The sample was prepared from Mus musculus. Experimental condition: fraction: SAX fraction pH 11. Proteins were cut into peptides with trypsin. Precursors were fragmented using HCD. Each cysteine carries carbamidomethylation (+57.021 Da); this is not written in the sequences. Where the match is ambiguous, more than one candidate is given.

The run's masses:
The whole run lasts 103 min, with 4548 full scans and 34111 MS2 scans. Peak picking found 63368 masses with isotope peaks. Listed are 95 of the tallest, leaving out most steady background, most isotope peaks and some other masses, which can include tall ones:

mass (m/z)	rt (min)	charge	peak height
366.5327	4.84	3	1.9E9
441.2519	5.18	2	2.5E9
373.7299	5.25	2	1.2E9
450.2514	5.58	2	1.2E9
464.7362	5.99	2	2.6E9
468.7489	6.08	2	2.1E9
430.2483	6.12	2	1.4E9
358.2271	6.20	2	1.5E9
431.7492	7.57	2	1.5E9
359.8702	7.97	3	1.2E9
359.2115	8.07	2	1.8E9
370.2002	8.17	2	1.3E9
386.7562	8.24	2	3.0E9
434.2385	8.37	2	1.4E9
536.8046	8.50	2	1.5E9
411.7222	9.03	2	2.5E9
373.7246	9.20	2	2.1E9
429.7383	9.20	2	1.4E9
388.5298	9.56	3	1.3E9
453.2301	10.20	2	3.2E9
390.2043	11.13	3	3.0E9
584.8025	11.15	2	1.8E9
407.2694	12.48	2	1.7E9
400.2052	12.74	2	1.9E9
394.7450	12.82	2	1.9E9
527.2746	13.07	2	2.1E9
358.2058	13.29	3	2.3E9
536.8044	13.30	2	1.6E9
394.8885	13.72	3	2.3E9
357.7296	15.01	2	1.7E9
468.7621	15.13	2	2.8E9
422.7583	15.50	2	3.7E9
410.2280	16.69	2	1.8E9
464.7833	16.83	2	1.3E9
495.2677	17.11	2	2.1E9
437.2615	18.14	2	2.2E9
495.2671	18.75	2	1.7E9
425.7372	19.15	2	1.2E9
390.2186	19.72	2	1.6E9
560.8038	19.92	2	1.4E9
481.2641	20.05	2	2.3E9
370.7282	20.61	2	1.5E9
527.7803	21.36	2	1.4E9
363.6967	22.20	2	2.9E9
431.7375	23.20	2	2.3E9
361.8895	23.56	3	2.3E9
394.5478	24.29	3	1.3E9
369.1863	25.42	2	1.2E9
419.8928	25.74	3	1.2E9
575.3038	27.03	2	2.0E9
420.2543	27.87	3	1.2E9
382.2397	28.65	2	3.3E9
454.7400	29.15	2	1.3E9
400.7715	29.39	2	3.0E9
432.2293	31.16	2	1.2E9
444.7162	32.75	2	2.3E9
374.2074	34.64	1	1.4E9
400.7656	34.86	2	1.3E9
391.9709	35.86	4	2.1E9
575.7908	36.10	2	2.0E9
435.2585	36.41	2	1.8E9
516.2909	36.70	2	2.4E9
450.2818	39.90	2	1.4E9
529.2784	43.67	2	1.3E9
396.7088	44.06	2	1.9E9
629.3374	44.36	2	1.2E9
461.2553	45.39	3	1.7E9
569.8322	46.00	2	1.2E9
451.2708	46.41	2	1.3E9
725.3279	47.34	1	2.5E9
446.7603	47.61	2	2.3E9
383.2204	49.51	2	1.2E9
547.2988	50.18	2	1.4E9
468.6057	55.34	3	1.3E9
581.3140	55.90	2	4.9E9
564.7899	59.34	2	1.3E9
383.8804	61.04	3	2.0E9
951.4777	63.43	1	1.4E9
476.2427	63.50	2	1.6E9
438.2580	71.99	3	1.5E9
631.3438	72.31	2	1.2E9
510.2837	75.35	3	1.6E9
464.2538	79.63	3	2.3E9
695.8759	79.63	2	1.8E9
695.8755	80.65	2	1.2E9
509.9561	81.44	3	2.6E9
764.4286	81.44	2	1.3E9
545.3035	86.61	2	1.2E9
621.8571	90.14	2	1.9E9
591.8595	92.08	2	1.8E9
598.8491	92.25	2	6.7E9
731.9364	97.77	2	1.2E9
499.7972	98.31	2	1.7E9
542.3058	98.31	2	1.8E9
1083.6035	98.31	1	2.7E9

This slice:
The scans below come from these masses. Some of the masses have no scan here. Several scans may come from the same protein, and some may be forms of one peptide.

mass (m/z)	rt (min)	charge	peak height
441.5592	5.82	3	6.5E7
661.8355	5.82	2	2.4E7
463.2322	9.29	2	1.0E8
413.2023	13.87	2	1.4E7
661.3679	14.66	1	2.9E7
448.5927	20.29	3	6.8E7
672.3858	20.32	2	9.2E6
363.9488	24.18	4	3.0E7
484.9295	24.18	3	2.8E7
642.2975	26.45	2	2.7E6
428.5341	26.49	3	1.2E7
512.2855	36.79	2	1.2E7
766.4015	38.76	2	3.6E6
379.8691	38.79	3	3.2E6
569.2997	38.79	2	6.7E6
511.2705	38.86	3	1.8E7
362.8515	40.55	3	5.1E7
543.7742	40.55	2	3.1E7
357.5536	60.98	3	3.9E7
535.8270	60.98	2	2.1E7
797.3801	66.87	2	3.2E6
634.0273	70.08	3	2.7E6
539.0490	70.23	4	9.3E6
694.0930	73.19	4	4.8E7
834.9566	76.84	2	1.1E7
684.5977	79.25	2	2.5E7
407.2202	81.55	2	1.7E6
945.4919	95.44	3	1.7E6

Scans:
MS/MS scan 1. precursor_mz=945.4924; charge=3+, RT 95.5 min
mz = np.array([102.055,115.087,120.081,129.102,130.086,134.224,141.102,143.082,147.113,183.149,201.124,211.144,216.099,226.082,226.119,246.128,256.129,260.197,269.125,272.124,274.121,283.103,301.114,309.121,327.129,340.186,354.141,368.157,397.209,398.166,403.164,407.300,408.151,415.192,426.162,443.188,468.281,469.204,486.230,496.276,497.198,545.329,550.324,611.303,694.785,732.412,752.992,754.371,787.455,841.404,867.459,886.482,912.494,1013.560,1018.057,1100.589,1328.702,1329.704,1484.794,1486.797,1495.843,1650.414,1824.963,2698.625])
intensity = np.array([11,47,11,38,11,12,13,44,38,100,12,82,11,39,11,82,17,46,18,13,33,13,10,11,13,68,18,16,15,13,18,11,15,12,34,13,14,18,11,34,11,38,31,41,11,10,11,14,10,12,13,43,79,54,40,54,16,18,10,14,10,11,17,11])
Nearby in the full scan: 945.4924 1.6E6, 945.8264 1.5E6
Annotated peaks: no ion series assigned
Rank 1: unknown

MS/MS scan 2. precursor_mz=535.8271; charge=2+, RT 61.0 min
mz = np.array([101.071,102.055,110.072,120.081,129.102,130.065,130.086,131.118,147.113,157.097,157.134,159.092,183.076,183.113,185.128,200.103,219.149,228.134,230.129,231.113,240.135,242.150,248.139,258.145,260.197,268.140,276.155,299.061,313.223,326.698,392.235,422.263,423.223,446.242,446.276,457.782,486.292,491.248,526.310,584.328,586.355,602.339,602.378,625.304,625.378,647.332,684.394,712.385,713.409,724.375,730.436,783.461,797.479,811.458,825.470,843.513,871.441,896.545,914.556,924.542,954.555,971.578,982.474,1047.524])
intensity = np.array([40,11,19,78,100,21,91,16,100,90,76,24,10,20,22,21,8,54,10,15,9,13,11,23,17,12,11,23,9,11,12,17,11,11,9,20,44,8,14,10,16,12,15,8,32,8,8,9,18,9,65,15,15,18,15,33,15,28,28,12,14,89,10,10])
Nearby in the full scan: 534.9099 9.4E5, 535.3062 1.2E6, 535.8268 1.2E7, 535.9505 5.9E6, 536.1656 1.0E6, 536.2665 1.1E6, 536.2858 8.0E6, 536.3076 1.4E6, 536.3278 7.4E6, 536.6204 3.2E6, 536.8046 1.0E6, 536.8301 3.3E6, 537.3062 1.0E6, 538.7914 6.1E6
Annotated peaks: 147.113 y1, 260.197 y2, 446.276 y3, 602.378 y4, 730.436 y5, 843.513 y6, 422.263 y6^2+, 914.556 y7, 457.782 y7^2+, 971.578 y8, 486.292 y8^2+, 157.097 b2, 228.134 b3, 625.378 b6, 811.458 b7, 924.542 b8, 130.086 y1-NH3, 713.409 y5-NH3, 954.555 y8-NH3, 129.102 a2, 783.461 a7, 896.545 a8, 157.134 internal AI-CO, 185.128 internal AI, 242.150 internal IQ, 584.328 internal IQRW, 101.071 imm(Q), 159.092 imm(W)
Rank 1: VGAIQRWLK (confident)

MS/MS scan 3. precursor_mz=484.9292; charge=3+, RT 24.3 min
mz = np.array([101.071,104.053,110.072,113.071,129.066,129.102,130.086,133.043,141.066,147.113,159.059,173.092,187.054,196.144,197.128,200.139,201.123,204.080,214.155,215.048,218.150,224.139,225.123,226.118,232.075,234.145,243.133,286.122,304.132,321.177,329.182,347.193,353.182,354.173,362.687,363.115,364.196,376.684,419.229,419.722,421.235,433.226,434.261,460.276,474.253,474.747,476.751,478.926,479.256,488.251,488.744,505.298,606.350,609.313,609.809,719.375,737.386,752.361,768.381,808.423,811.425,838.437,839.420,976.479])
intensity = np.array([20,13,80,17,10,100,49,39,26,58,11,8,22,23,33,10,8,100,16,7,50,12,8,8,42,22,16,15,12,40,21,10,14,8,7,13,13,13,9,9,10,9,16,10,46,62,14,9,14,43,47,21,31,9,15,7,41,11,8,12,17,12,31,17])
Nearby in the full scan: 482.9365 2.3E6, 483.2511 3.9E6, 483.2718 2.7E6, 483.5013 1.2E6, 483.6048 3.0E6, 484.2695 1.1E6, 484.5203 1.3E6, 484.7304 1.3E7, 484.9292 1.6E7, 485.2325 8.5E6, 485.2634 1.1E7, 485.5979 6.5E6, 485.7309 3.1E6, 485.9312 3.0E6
Annotated peaks: 147.113 y1, 218.150 y2, 347.193 y3, 460.276 y4, 129.102 y1-H2O, 130.086 y1-NH3, 200.139 y2-H2O, 201.123 y2-NH3, 329.182 y3-H2O, 224.139 b2-H2O, 225.123 b2-NH3, 353.182 b3-NH3, 768.381 b6-NH3, 838.437 b7-H2O, 839.420 b7-NH3, 419.722 b7-H2O^2+, 976.479 b8-NH3, 488.251 b8-H2O^2+, 488.744 b8-NH3^2+, 609.313 b10-H2O^2+, 609.809 b10-NH3^2+, 101.071 a1, 214.155 a2, 478.926 prec-H2O^3+, 479.256 prec-NH3^3+, 110.072 imm(H), 133.043 imm(C(cam))
Rank 1: QLQVRCAHIEAK (fairly confident)

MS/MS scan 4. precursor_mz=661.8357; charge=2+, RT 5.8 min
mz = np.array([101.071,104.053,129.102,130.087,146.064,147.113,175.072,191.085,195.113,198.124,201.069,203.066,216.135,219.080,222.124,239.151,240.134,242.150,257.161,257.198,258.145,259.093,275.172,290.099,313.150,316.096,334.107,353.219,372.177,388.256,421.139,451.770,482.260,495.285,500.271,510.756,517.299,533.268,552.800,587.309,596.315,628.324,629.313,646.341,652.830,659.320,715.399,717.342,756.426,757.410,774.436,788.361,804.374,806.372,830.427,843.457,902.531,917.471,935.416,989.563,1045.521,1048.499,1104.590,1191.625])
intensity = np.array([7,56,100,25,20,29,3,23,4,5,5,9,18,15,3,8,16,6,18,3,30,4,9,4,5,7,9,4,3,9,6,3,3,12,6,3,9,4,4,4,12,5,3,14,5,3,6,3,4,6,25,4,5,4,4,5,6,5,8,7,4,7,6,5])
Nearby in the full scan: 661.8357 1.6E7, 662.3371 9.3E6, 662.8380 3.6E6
Annotated peaks: 147.113 y1, 275.172 y2, 388.256 y3, 517.299 y4, 646.341 y5, 774.436 y6, 902.531 y7, 451.770 y7^2+, 989.563 y8, 495.285 y8^2+, 1104.590 y9, 552.800 y9^2+, 1191.625 y10, 596.315 y10^2+, 219.080 b2, 334.107 b3, 421.139 b4, 806.372 b7, 935.416 b8, 1048.499 b9, 129.102 y1-H2O, 130.087 y1-NH3, 257.161 y2-H2O, 258.145 y2-NH3, 500.271 y4-NH3, 629.313 y5-NH3, 756.426 y6-H2O, 757.410 y6-NH3, 587.309 y10-H2O^2+, 201.069 b2-H2O, 316.096 b3-H2O, 659.320 b6-H2O, 788.361 b7-H2O, 191.085 a2, 652.830 prec-H2O^2+, 175.072 internal SD-CO, 198.124 internal SK-H2O, 203.066 internal SD, 216.135 internal SK, 242.150 internal LQ, 257.198 internal KK, 259.093 internal EE, 290.099 internal SDS, 372.177 internal EEL, 101.071 imm(Q), 104.053 imm(M)
Rank 1: MSDSKKEELQK (confident)

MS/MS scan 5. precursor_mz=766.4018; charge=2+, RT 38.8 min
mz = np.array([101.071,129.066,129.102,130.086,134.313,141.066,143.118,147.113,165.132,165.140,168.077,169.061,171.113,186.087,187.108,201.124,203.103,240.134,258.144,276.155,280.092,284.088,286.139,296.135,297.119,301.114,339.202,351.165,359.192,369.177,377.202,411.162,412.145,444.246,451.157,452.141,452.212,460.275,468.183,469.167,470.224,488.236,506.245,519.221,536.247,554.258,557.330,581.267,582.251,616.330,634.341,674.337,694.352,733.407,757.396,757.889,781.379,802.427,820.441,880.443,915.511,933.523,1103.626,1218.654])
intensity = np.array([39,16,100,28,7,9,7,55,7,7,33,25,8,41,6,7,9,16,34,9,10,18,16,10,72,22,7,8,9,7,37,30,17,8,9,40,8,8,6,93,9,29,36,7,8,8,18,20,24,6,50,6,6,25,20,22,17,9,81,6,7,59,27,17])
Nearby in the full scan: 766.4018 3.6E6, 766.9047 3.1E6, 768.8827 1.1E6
Annotated peaks: 147.113 y1, 276.155 y2, 377.202 y3, 506.245 y4, 634.341 y5, 733.407 y6, 820.441 y7, 933.523 y8, 1103.626 y10, 1218.654 y11, 186.087 b2, 129.102 y1-H2O, 130.086 y1-NH3, 258.144 y2-H2O, 359.192 y3-H2O, 488.236 y4-H2O, 616.330 y5-H2O, 802.427 y7-H2O, 915.511 y8-H2O, 168.077 b2-H2O, 169.061 b2-NH3, 296.135 b3-H2O, 297.119 b3-NH3, 411.162 b4-H2O, 412.145 b4-NH3, 468.183 b5-H2O, 469.167 b5-NH3, 581.267 b6-H2O, 582.251 b6-NH3, 694.352 b7-H2O, 781.379 b8-H2O, 880.443 b9-H2O, 101.071 a1, 757.396 prec-H2O^2+, 757.889 prec-NH3^2+, 143.118 internal GL-CO, 171.113 internal GL, 187.108 internal SV, 201.124 internal LS, 286.139 internal DGL, 301.114 internal GQD, 444.246 internal SVKE
Rank 1: QGQDGLLSVKETEK (confident)

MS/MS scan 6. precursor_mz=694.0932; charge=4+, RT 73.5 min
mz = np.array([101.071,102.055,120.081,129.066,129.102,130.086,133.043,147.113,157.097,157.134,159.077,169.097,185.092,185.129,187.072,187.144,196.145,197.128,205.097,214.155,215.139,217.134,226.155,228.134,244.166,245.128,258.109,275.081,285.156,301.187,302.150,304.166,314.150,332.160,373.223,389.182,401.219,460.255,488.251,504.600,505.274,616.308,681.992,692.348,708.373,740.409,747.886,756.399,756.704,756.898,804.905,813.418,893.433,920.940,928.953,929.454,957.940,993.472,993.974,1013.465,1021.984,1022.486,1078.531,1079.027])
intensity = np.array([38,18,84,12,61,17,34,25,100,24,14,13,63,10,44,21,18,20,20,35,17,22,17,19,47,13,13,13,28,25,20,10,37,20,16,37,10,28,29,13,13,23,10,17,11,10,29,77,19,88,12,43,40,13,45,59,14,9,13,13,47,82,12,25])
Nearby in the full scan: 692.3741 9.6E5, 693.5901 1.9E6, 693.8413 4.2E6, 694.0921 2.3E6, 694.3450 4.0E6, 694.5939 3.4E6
Annotated peaks: no ion series assigned
Rank 1: unassigned

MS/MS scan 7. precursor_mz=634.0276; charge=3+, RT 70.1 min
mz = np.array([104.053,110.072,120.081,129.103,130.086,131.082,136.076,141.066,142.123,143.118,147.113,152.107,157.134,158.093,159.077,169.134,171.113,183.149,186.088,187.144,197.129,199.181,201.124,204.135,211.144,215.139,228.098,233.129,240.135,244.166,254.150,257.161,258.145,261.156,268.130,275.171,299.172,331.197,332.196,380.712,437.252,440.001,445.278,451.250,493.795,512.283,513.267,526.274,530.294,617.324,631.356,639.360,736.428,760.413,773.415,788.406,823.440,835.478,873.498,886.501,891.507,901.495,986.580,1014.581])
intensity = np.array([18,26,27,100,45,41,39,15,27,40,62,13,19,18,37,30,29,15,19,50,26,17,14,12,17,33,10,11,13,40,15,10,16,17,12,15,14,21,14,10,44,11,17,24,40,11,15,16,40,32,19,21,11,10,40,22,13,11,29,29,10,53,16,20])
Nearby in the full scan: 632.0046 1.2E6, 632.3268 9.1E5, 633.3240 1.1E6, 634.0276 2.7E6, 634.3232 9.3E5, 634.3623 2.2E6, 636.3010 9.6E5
Annotated peaks: 147.113 y1, 261.156 y2, 131.082 y2^2+, 332.196 y3, 530.294 y5, 617.324 y6, 773.415 y8, 886.501 y9, 788.406 b7, 901.495 b8, 451.250 b8^2+, 1014.581 b9, 129.103 y1-H2O, 130.086 y1-NH3, 512.283 y5-H2O, 513.267 y5-NH3, 760.413 a7, 873.498 a8, 986.580 a9, 104.053 imm(M)
Rank 1: MTKREAALILGVSPTANK (confident)

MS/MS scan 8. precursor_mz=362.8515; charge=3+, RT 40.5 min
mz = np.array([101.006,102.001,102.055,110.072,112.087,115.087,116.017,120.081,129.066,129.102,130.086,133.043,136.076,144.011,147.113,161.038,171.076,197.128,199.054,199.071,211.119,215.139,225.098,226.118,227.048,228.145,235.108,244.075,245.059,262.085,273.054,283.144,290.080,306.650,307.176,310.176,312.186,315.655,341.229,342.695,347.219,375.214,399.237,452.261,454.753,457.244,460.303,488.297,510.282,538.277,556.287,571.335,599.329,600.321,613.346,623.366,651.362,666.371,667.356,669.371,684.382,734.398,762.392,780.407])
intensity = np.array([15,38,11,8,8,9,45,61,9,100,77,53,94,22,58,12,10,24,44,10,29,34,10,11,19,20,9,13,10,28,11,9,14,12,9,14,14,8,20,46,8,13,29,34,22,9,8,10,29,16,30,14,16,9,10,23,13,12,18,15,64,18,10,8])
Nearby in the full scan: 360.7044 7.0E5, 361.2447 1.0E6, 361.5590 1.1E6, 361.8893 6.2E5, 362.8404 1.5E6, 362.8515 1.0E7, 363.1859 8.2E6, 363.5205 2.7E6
Annotated peaks: 147.113 y1, 310.176 y2, 457.244 y3, 613.346 y4, 307.176 y4^2+, 684.382 y5, 342.695 y5^2+, 399.237 y6^2+, 290.080 b2, 315.655 b5^2+, 129.102 y1-H2O, 130.086 y1-NH3, 667.356 y5-NH3, 454.753 y7-H2O^2+, 306.650 b5-H2O^2+, 133.043 a1, 262.085 a2, 228.145 internal AR, 341.229 internal IAR, 375.214 internal ARF, 488.297 internal IARF, 538.277 internal ARFY, 102.055 imm(E), 112.087 imm(R-NH3), 120.081 imm(F), 136.076 imm(Y)
Rank 1: CEIARFYK (confident)

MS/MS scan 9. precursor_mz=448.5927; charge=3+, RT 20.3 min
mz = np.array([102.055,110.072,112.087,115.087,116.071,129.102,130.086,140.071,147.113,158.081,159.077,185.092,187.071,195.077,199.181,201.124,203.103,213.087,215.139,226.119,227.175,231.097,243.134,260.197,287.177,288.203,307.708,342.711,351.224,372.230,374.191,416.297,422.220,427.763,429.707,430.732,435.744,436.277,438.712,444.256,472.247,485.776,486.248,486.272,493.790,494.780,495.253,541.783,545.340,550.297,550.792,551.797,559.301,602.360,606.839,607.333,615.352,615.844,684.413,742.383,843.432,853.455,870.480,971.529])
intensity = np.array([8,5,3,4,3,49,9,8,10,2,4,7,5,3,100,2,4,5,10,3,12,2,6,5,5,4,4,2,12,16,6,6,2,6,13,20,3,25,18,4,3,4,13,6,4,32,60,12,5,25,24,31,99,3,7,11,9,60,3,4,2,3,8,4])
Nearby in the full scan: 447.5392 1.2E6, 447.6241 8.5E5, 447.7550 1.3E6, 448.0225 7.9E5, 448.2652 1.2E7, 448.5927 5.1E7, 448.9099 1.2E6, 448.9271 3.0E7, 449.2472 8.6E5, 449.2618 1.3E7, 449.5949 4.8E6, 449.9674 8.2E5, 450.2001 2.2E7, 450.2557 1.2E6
Annotated peaks: 147.113 y1, 260.197 y2, 416.297 y3, 545.340 y4, 351.224 y5^2+, 444.256 y7^2+, 494.780 y8^2+, 559.301 y9^2+, 615.844 y10^2+, 227.175 b2, 129.102 y1-H2O, 130.086 y1-NH3, 684.413 y5-NH3, 342.711 y5-NH3^2+, 870.480 y7-NH3, 435.744 y7-NH3^2+, 971.529 y8-NH3, 485.776 y8-H2O^2+, 486.272 y8-NH3^2+, 550.297 y9-H2O^2+, 550.792 y9-NH3^2+, 606.839 y10-H2O^2+, 607.333 y10-NH3^2+, 199.181 a2, 159.077 internal TG, 187.071 internal GE, 203.103 internal ET-CO, 213.087 internal ET-H2O, 215.139 internal IE-CO, 231.097 internal ET, 243.134 internal IE, 102.055 imm(E), 112.087 imm(R-NH3)
Rank 1: LIETGERERLK (confident)

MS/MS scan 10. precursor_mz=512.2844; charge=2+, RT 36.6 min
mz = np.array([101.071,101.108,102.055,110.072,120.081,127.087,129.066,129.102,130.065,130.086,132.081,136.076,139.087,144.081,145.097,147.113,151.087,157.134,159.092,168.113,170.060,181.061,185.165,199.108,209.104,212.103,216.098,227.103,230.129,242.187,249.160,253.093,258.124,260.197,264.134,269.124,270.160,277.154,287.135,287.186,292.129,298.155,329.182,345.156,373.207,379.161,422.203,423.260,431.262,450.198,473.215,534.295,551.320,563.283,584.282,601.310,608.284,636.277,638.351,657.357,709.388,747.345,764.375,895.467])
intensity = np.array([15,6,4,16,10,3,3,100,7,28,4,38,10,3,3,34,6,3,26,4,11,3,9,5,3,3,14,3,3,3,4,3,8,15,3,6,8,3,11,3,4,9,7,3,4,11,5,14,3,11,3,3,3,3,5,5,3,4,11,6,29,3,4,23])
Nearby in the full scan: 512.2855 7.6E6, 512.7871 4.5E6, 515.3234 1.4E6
Annotated peaks: 147.113 y1, 260.197 y2, 423.260 y3, 551.320 y4, 638.351 y5, 709.388 y6, 895.467 y7, 601.310 b5, 764.375 b6, 129.102 y1-H2O, 130.086 y1-NH3, 242.187 y2-H2O, 534.295 y4-NH3, 298.155 b2-NH3, 584.282 b5-NH3, 747.345 b6-NH3, 101.108 a1, 287.186 a2, 216.098 internal SQ, 230.129 internal WA-CO, 249.160 internal YL-CO, 258.124 internal WA, 264.134 internal QY-CO, 269.124 internal ASQ-H2O, 277.154 internal YL, 287.135 internal ASQ, 292.129 internal QY, 345.156 internal WAS, 379.161 internal SQY, 450.198 internal ASQY, 473.215 internal WASQ, 101.071 imm(Q), 136.076 imm(Y), 159.092 imm(W)
Rank 1: KWASQYLK (confident)

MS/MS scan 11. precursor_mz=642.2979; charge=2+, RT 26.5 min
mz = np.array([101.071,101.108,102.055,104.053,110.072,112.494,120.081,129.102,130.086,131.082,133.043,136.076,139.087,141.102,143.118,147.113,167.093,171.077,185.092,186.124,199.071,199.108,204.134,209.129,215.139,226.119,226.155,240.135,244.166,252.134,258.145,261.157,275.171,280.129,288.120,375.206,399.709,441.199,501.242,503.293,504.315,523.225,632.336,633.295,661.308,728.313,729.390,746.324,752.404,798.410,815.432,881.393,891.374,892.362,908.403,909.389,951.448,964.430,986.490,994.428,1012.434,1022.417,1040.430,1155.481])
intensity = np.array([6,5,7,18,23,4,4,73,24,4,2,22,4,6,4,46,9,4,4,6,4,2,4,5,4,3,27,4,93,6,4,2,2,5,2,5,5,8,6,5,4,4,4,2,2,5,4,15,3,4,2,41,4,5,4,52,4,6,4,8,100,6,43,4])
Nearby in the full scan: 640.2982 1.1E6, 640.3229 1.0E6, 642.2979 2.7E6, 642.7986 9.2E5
Annotated peaks: 147.113 y1, 244.166 y2, 375.206 y3, 501.242 b4, 746.324 b7, 909.389 b8, 1040.430 b9, 129.102 y1-H2O, 130.086 y1-NH3, 226.155 y2-H2O, 199.071 b2-H2O, 728.313 b7-H2O, 891.374 b8-H2O, 892.362 b8-NH3, 1022.417 b9-H2O, 102.055 a1, 881.393 a8, 1012.434 a9, 633.295 prec-H2O^2+, 101.071 imm(Q), 101.108 imm(K), 104.053 imm(M), 136.076 imm(Y)
Rank 1: ESQRGMGYMPK (confident)

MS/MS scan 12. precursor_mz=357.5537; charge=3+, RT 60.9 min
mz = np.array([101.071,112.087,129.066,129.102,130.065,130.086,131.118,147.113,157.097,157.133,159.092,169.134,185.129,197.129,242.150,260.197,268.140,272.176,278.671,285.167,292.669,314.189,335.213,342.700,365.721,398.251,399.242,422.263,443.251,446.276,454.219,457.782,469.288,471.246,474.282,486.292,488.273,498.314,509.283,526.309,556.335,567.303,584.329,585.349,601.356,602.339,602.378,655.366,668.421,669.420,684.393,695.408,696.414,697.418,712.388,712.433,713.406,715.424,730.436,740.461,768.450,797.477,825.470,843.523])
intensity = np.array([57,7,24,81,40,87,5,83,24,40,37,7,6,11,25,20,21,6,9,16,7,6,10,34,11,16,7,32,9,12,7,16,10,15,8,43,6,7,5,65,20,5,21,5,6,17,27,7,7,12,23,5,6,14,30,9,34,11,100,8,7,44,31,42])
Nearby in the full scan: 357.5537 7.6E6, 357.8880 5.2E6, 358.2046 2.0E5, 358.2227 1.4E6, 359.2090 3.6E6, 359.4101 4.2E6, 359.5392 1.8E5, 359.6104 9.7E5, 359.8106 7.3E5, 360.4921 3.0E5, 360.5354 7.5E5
The same neutral mass as scan 2, at another charge and at about the same time. Shared peaks include that scan's y2, y3, y4, y5, y6, y6^2+, y7^2+ and y8^2+.
Annotated peaks: 147.113 y1, 260.197 y2, 446.276 y3, 602.378 y4, 730.436 y5, 365.721 y5^2+, 843.523 y6, 422.263 y6^2+, 457.782 y7^2+, 486.292 y8^2+, 157.097 b2, 130.086 y1-NH3, 585.349 y4-NH3, 713.406 y5-NH3, 129.102 a2, 129.066 internal GA, 157.133 internal AI-CO, 185.129 internal AI, 242.150 internal IQ, 285.167 internal QR, 398.251 internal IQR, 469.288 internal AIQR, 471.246 internal QRW, 584.329 internal IQRW, 101.071 imm(Q), 112.087 imm(R-NH3), 159.092 imm(W)
Rank 1: VGAIQRWLK (confident)

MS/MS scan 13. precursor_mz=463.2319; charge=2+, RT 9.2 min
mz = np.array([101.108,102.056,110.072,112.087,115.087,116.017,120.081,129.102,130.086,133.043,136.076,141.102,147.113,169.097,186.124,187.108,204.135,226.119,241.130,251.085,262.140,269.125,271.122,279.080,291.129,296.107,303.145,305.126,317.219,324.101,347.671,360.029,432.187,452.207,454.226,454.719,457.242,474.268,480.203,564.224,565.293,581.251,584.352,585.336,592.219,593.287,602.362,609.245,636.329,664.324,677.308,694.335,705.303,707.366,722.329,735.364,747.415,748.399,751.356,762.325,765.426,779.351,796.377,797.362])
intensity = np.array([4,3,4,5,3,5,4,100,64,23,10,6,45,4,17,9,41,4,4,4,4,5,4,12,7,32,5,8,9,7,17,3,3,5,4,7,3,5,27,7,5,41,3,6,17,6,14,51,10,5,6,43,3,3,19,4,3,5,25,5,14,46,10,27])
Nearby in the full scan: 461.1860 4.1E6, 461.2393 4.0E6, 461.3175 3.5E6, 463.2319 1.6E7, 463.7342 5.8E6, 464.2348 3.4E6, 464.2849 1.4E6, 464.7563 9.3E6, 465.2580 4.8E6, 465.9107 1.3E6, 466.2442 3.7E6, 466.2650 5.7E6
Annotated peaks: 147.113 y1, 204.135 y2, 317.219 y3, 602.362 y5, 765.426 y6, 324.101 b2, 480.203 b3, 609.245 b4, 305.126 b4^2+, 722.329 b5, 779.351 b6, 129.102 y1-H2O, 130.086 y1-NH3, 186.124 y2-H2O, 187.108 y2-NH3, 584.352 y5-H2O, 585.336 y5-NH3, 747.415 y6-H2O, 748.399 y6-NH3, 592.219 b4-NH3, 705.303 b5-NH3, 762.325 b6-NH3, 133.043 a1, 296.107 a2, 452.207 a3, 581.251 a4, 694.335 a5, 751.356 a6, 454.226 prec-H2O^2+, 454.719 prec-NH3^2+, 101.108 imm(K), 102.056 imm(E), 112.087 imm(R-NH3), 136.076 imm(Y)
Rank 1: CYRELGK (confident)

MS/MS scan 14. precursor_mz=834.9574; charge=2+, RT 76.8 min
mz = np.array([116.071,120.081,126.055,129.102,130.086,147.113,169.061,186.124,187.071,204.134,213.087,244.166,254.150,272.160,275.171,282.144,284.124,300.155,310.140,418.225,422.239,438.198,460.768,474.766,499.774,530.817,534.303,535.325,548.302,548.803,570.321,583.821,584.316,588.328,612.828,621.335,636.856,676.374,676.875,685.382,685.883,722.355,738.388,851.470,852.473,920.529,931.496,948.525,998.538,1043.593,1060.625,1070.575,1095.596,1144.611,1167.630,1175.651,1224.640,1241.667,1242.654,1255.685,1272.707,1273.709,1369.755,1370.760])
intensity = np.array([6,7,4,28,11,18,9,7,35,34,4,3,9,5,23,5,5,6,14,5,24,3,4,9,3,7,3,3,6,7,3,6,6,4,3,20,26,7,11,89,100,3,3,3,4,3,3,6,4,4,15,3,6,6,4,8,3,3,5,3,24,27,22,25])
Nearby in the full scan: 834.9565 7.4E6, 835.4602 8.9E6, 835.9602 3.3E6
Annotated peaks: 147.113 y1, 204.134 y2, 275.171 y3, 422.239 y4, 535.325 y5, 1060.625 y9, 530.817 y9^2+, 1175.651 y10, 588.328 y10^2+, 1272.707 y11, 636.856 y11^2+, 1369.755 y12, 685.382 y12^2+, 187.071 b2, 300.155 b3, 129.102 y1-H2O, 130.086 y1-NH3, 186.124 y2-H2O, 1043.593 y9-NH3, 1255.685 y11-NH3, 676.374 y12-H2O^2+, 676.875 y12-NH3^2+, 169.061 b2-H2O, 282.144 b3-H2O, 272.160 a3, 213.087 internal PD, 310.140 internal PPD, 438.198 internal PPDQ, 722.355 internal PPDQQR, 738.388 internal PDQQRL, 120.081 imm(F), 685.883 y12^2+ 13C, 1273.709 y11 13C, 1370.760 y12 13C
Rank 1: EGIPPDQQRLIFAGK (confident)

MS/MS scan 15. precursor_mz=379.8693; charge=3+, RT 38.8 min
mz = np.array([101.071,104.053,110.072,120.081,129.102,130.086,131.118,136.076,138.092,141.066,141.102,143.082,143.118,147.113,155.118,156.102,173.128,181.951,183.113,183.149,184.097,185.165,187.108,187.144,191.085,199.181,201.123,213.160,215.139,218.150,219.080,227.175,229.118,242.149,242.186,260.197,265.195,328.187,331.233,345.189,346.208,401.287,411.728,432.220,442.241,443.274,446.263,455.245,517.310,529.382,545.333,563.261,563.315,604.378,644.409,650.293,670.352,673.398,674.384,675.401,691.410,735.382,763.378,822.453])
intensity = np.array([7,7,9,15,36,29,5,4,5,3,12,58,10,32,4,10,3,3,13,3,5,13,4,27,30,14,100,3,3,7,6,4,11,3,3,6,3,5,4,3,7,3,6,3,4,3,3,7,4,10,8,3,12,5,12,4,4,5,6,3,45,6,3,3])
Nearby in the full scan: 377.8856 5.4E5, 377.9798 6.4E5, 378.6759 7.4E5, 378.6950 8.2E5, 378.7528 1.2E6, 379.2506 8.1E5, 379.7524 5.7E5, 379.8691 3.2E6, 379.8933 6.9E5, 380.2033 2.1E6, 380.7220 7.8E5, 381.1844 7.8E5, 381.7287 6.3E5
Annotated peaks: 147.113 y1, 260.197 y2, 604.378 y5, 691.410 y6, 346.208 y6^2+, 822.453 y7, 411.728 y7^2+, 455.245 y8^2+, 229.118 b2, 129.102 y1-H2O, 130.086 y1-NH3, 242.186 y2-H2O, 673.398 y6-H2O, 674.384 y6-NH3, 201.123 a2, 345.189 internal STR, 432.220 internal STRS, 104.053 imm(M)
Rank 1: DLSMSTRSLK (confident)

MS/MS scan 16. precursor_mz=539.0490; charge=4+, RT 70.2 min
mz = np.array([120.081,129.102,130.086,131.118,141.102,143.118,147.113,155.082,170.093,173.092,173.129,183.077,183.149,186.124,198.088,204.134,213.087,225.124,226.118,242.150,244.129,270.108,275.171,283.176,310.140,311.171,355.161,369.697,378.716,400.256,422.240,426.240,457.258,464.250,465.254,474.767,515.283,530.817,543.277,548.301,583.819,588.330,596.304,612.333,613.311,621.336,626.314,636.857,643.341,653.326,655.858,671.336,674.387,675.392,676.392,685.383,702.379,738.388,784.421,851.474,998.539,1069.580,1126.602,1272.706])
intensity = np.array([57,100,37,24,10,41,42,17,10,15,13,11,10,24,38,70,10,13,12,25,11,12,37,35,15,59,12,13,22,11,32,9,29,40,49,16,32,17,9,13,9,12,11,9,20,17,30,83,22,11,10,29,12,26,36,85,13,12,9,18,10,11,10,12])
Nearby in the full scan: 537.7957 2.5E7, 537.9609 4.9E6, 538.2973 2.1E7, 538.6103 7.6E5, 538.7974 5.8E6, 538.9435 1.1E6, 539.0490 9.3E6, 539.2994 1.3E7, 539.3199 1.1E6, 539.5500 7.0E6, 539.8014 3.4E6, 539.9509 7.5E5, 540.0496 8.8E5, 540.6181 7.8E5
Against scan 14, this peptide measures about 484.27 Da heavier. Shared peaks include scan 14's y2, y3, y4, y9^2+, y10^2+, y11, y11^2+ and y12^2+. Moved by the same mass: that scan's b2 to 671.336 (b6 here), b3 to 784.421 (b7 here).
Annotated peaks: 147.113 y1, 204.134 y2, 275.171 y3, 422.240 y4, 530.817 y9^2+, 588.330 y10^2+, 1272.706 y11, 636.857 y11^2+, 685.383 y12^2+, 457.258 y12^3+, 242.150 b2, 671.336 b6, 784.421 b7, 129.102 y1-H2O, 130.086 y1-NH3, 186.124 y2-H2O, 225.124 b2-NH3, 596.304 b5-H2O, 653.326 b6-H2O, 643.341 a6, 310.140 internal PPD, 738.388 internal PDQQRL, 120.081 imm(F)
Rank 1: IQDKEGIPPDQQRLIFAGK (confident)

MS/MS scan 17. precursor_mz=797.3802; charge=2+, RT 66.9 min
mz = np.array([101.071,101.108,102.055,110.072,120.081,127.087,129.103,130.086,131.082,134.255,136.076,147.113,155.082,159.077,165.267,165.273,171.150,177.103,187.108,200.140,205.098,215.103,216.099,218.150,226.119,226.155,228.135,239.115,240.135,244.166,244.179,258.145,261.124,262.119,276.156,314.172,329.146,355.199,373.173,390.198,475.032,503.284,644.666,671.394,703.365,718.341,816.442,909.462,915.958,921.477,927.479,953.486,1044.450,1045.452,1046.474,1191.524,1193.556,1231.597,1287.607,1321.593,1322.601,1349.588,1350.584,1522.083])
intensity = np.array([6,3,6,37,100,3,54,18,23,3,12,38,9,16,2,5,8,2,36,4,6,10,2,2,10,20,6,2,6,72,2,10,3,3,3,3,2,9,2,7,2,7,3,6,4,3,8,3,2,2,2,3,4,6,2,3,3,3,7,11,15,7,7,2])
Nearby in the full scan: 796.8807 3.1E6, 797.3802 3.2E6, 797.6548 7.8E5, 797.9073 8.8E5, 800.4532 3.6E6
Annotated peaks: 147.113 y1, 244.166 y2, 953.486 y8, 1287.607 y12, 159.077 b2, 1349.588 b13, 129.103 y1-H2O, 130.086 y1-NH3, 226.155 y2-H2O, 355.199 y3-H2O, 131.082 a2, 1321.593 a13, 177.103 internal FG-CO, 205.098 internal FG, 262.119 internal FGG, 101.108 imm(K), 102.055 imm(E), 120.081 imm(F), 136.076 imm(Y), 1322.601 a13 13C, 1350.584 b13 13C
Rank 1: SAFGGGYYRGGFEPK isolated at M+1 (tentative)

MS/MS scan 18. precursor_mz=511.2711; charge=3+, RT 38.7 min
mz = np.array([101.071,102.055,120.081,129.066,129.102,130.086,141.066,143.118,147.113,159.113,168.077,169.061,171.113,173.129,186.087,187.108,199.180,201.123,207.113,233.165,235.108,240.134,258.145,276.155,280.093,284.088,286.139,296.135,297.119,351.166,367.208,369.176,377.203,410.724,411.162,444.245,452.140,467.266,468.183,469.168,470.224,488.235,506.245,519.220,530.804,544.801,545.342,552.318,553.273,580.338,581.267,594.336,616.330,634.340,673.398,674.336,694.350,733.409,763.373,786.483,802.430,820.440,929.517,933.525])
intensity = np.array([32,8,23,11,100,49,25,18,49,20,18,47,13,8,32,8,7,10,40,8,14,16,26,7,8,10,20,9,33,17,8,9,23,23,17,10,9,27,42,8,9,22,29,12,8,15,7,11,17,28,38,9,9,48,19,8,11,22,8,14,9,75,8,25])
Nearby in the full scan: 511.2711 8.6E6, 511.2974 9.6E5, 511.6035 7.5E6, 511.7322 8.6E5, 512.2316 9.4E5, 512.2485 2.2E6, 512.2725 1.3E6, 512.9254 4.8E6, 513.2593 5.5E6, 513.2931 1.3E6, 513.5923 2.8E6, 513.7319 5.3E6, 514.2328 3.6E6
The same neutral mass as scan 5, at another charge and at about the same time. Shared peaks include that scan's y1, y2, y3, y4, y5, y6, y7 and y8.
Annotated peaks: 147.113 y1, 276.155 y2, 377.203 y3, 506.245 y4, 634.340 y5, 733.409 y6, 367.208 y6^2+, 820.440 y7, 410.724 y7^2+, 933.525 y8, 467.266 y8^2+, 552.318 y10^2+, 186.087 b2, 129.102 y1-H2O, 130.086 y1-NH3, 258.145 y2-H2O, 488.235 y4-H2O, 616.330 y5-H2O, 802.430 y7-H2O, 168.077 b2-H2O, 169.061 b2-NH3, 296.135 b3-H2O, 297.119 b3-NH3, 411.162 b4-H2O, 468.183 b5-H2O, 469.168 b5-NH3, 581.267 b6-H2O, 694.350 b7-H2O, 101.071 a1, 143.118 internal GL-CO, 159.113 internal SV-CO, 171.113 internal GL, 173.129 internal LS-CO, 187.108 internal SV, 201.123 internal LS, 286.139 internal DGL, 444.245 internal SVKE, 102.055 imm(E)
Rank 1: QGQDGLLSVKETEK (confident)

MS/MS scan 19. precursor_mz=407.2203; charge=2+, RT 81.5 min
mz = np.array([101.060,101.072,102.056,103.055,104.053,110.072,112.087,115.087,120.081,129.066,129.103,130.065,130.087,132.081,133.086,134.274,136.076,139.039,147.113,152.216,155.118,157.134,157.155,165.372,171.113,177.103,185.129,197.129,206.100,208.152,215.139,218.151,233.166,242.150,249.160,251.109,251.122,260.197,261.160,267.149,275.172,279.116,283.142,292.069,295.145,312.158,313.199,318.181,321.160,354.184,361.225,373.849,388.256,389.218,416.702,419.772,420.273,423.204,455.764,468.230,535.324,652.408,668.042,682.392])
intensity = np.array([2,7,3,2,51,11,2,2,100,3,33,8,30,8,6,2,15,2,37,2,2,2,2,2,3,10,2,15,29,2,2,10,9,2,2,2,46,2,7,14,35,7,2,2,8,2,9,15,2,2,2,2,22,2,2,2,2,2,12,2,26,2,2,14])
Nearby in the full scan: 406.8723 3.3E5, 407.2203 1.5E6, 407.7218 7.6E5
Annotated peaks: 147.113 y1, 218.151 y2, 275.172 y3, 388.256 y4, 535.324 y5, 682.392 y6, 279.116 b2, 129.103 y1-H2O, 130.087 y1-NH3, 251.122 a2, 101.072 internal GA-CO, 129.066 internal GA, 171.113 internal LG, 233.166 internal FL-CO, 242.150 internal LGA, 261.160 internal FL, 267.149 internal FF-CO, 295.145 internal FF, 318.181 internal FLG, 389.218 internal FLGA, 104.053 imm(M), 120.081 imm(F)
Rank 1: MFFLGAK (confident)

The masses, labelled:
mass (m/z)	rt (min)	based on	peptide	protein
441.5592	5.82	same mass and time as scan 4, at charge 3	MSDSKKEELQK	Erp29
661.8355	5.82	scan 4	MSDSKKEELQK	Erp29
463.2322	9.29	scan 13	CYRELGK	Rmdn3
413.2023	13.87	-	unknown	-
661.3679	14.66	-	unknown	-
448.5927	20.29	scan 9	LIETGERERLK	Eny2
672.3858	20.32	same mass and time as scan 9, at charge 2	LIETGERERLK	Eny2
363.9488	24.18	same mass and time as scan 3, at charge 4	QLQVRCAHIEAK	Nap1l4
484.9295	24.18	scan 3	QLQVRCAHIEAK	Nap1l4
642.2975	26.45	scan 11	ESQRGMGYMPK	Coro1a
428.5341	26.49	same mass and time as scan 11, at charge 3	ESQRGMGYMPK	Coro1a
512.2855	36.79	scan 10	KWASQYLK	Erp29
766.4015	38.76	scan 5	QGQDGLLSVKETEK	Erp29
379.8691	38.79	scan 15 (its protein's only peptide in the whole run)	DLSMSTRSLK	Znf330 (rests on one peptide)
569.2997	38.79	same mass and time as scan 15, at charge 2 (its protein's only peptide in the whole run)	DLSMSTRSLK	Znf330 (rests on one peptide)
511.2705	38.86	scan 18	QGQDGLLSVKETEK	Erp29
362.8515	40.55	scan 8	CEIARFYK	Coro1a (or a close relative)
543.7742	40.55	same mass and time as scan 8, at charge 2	CEIARFYK	Coro1a (or a close relative)
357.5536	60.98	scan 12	VGAIQRWLK	Erp29
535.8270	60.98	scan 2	VGAIQRWLK	Erp29
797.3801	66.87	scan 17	SAFGGGYYRGGFEPK isolated at M+1 (only a guess)	Dnajc19, if the peptide is right
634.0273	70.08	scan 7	MTKREAALILGVSPTANK	Dnajc19
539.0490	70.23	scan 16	IQDKEGIPPDQQRLIFAGK	Rps27a (or a close relative)
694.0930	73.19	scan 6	unknown	-
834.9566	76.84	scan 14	EGIPPDQQRLIFAGK	Rps27a (or a close relative)
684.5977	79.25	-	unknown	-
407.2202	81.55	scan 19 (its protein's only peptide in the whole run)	MFFLGAK	Pigp (rests on one peptide)
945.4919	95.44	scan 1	unknown	-

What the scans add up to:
- Scans 2, 4, 5, 10, 12 and 18: 4 peptides of Endoplasmic reticulum resident protein 29 (Erp29, P57759). These scans cover residues 140-148, 185-206 and 234-244 of its 262 residues.
- Scans 8 and 11: 2 peptides of Coronin-1A (Coro1a, O89053). These scans cover residues 314-324 and 332-339 of its 461 residues. 1 of the peptides could also come from a close relative.
- Scans 14 and 16: 2 peptides of Ubiquitin-ribosomal protein eS31 fusion protein (Rps27a, P62983). These scans cover residues 30-48 of its 156 residues. Each could also come from a close relative.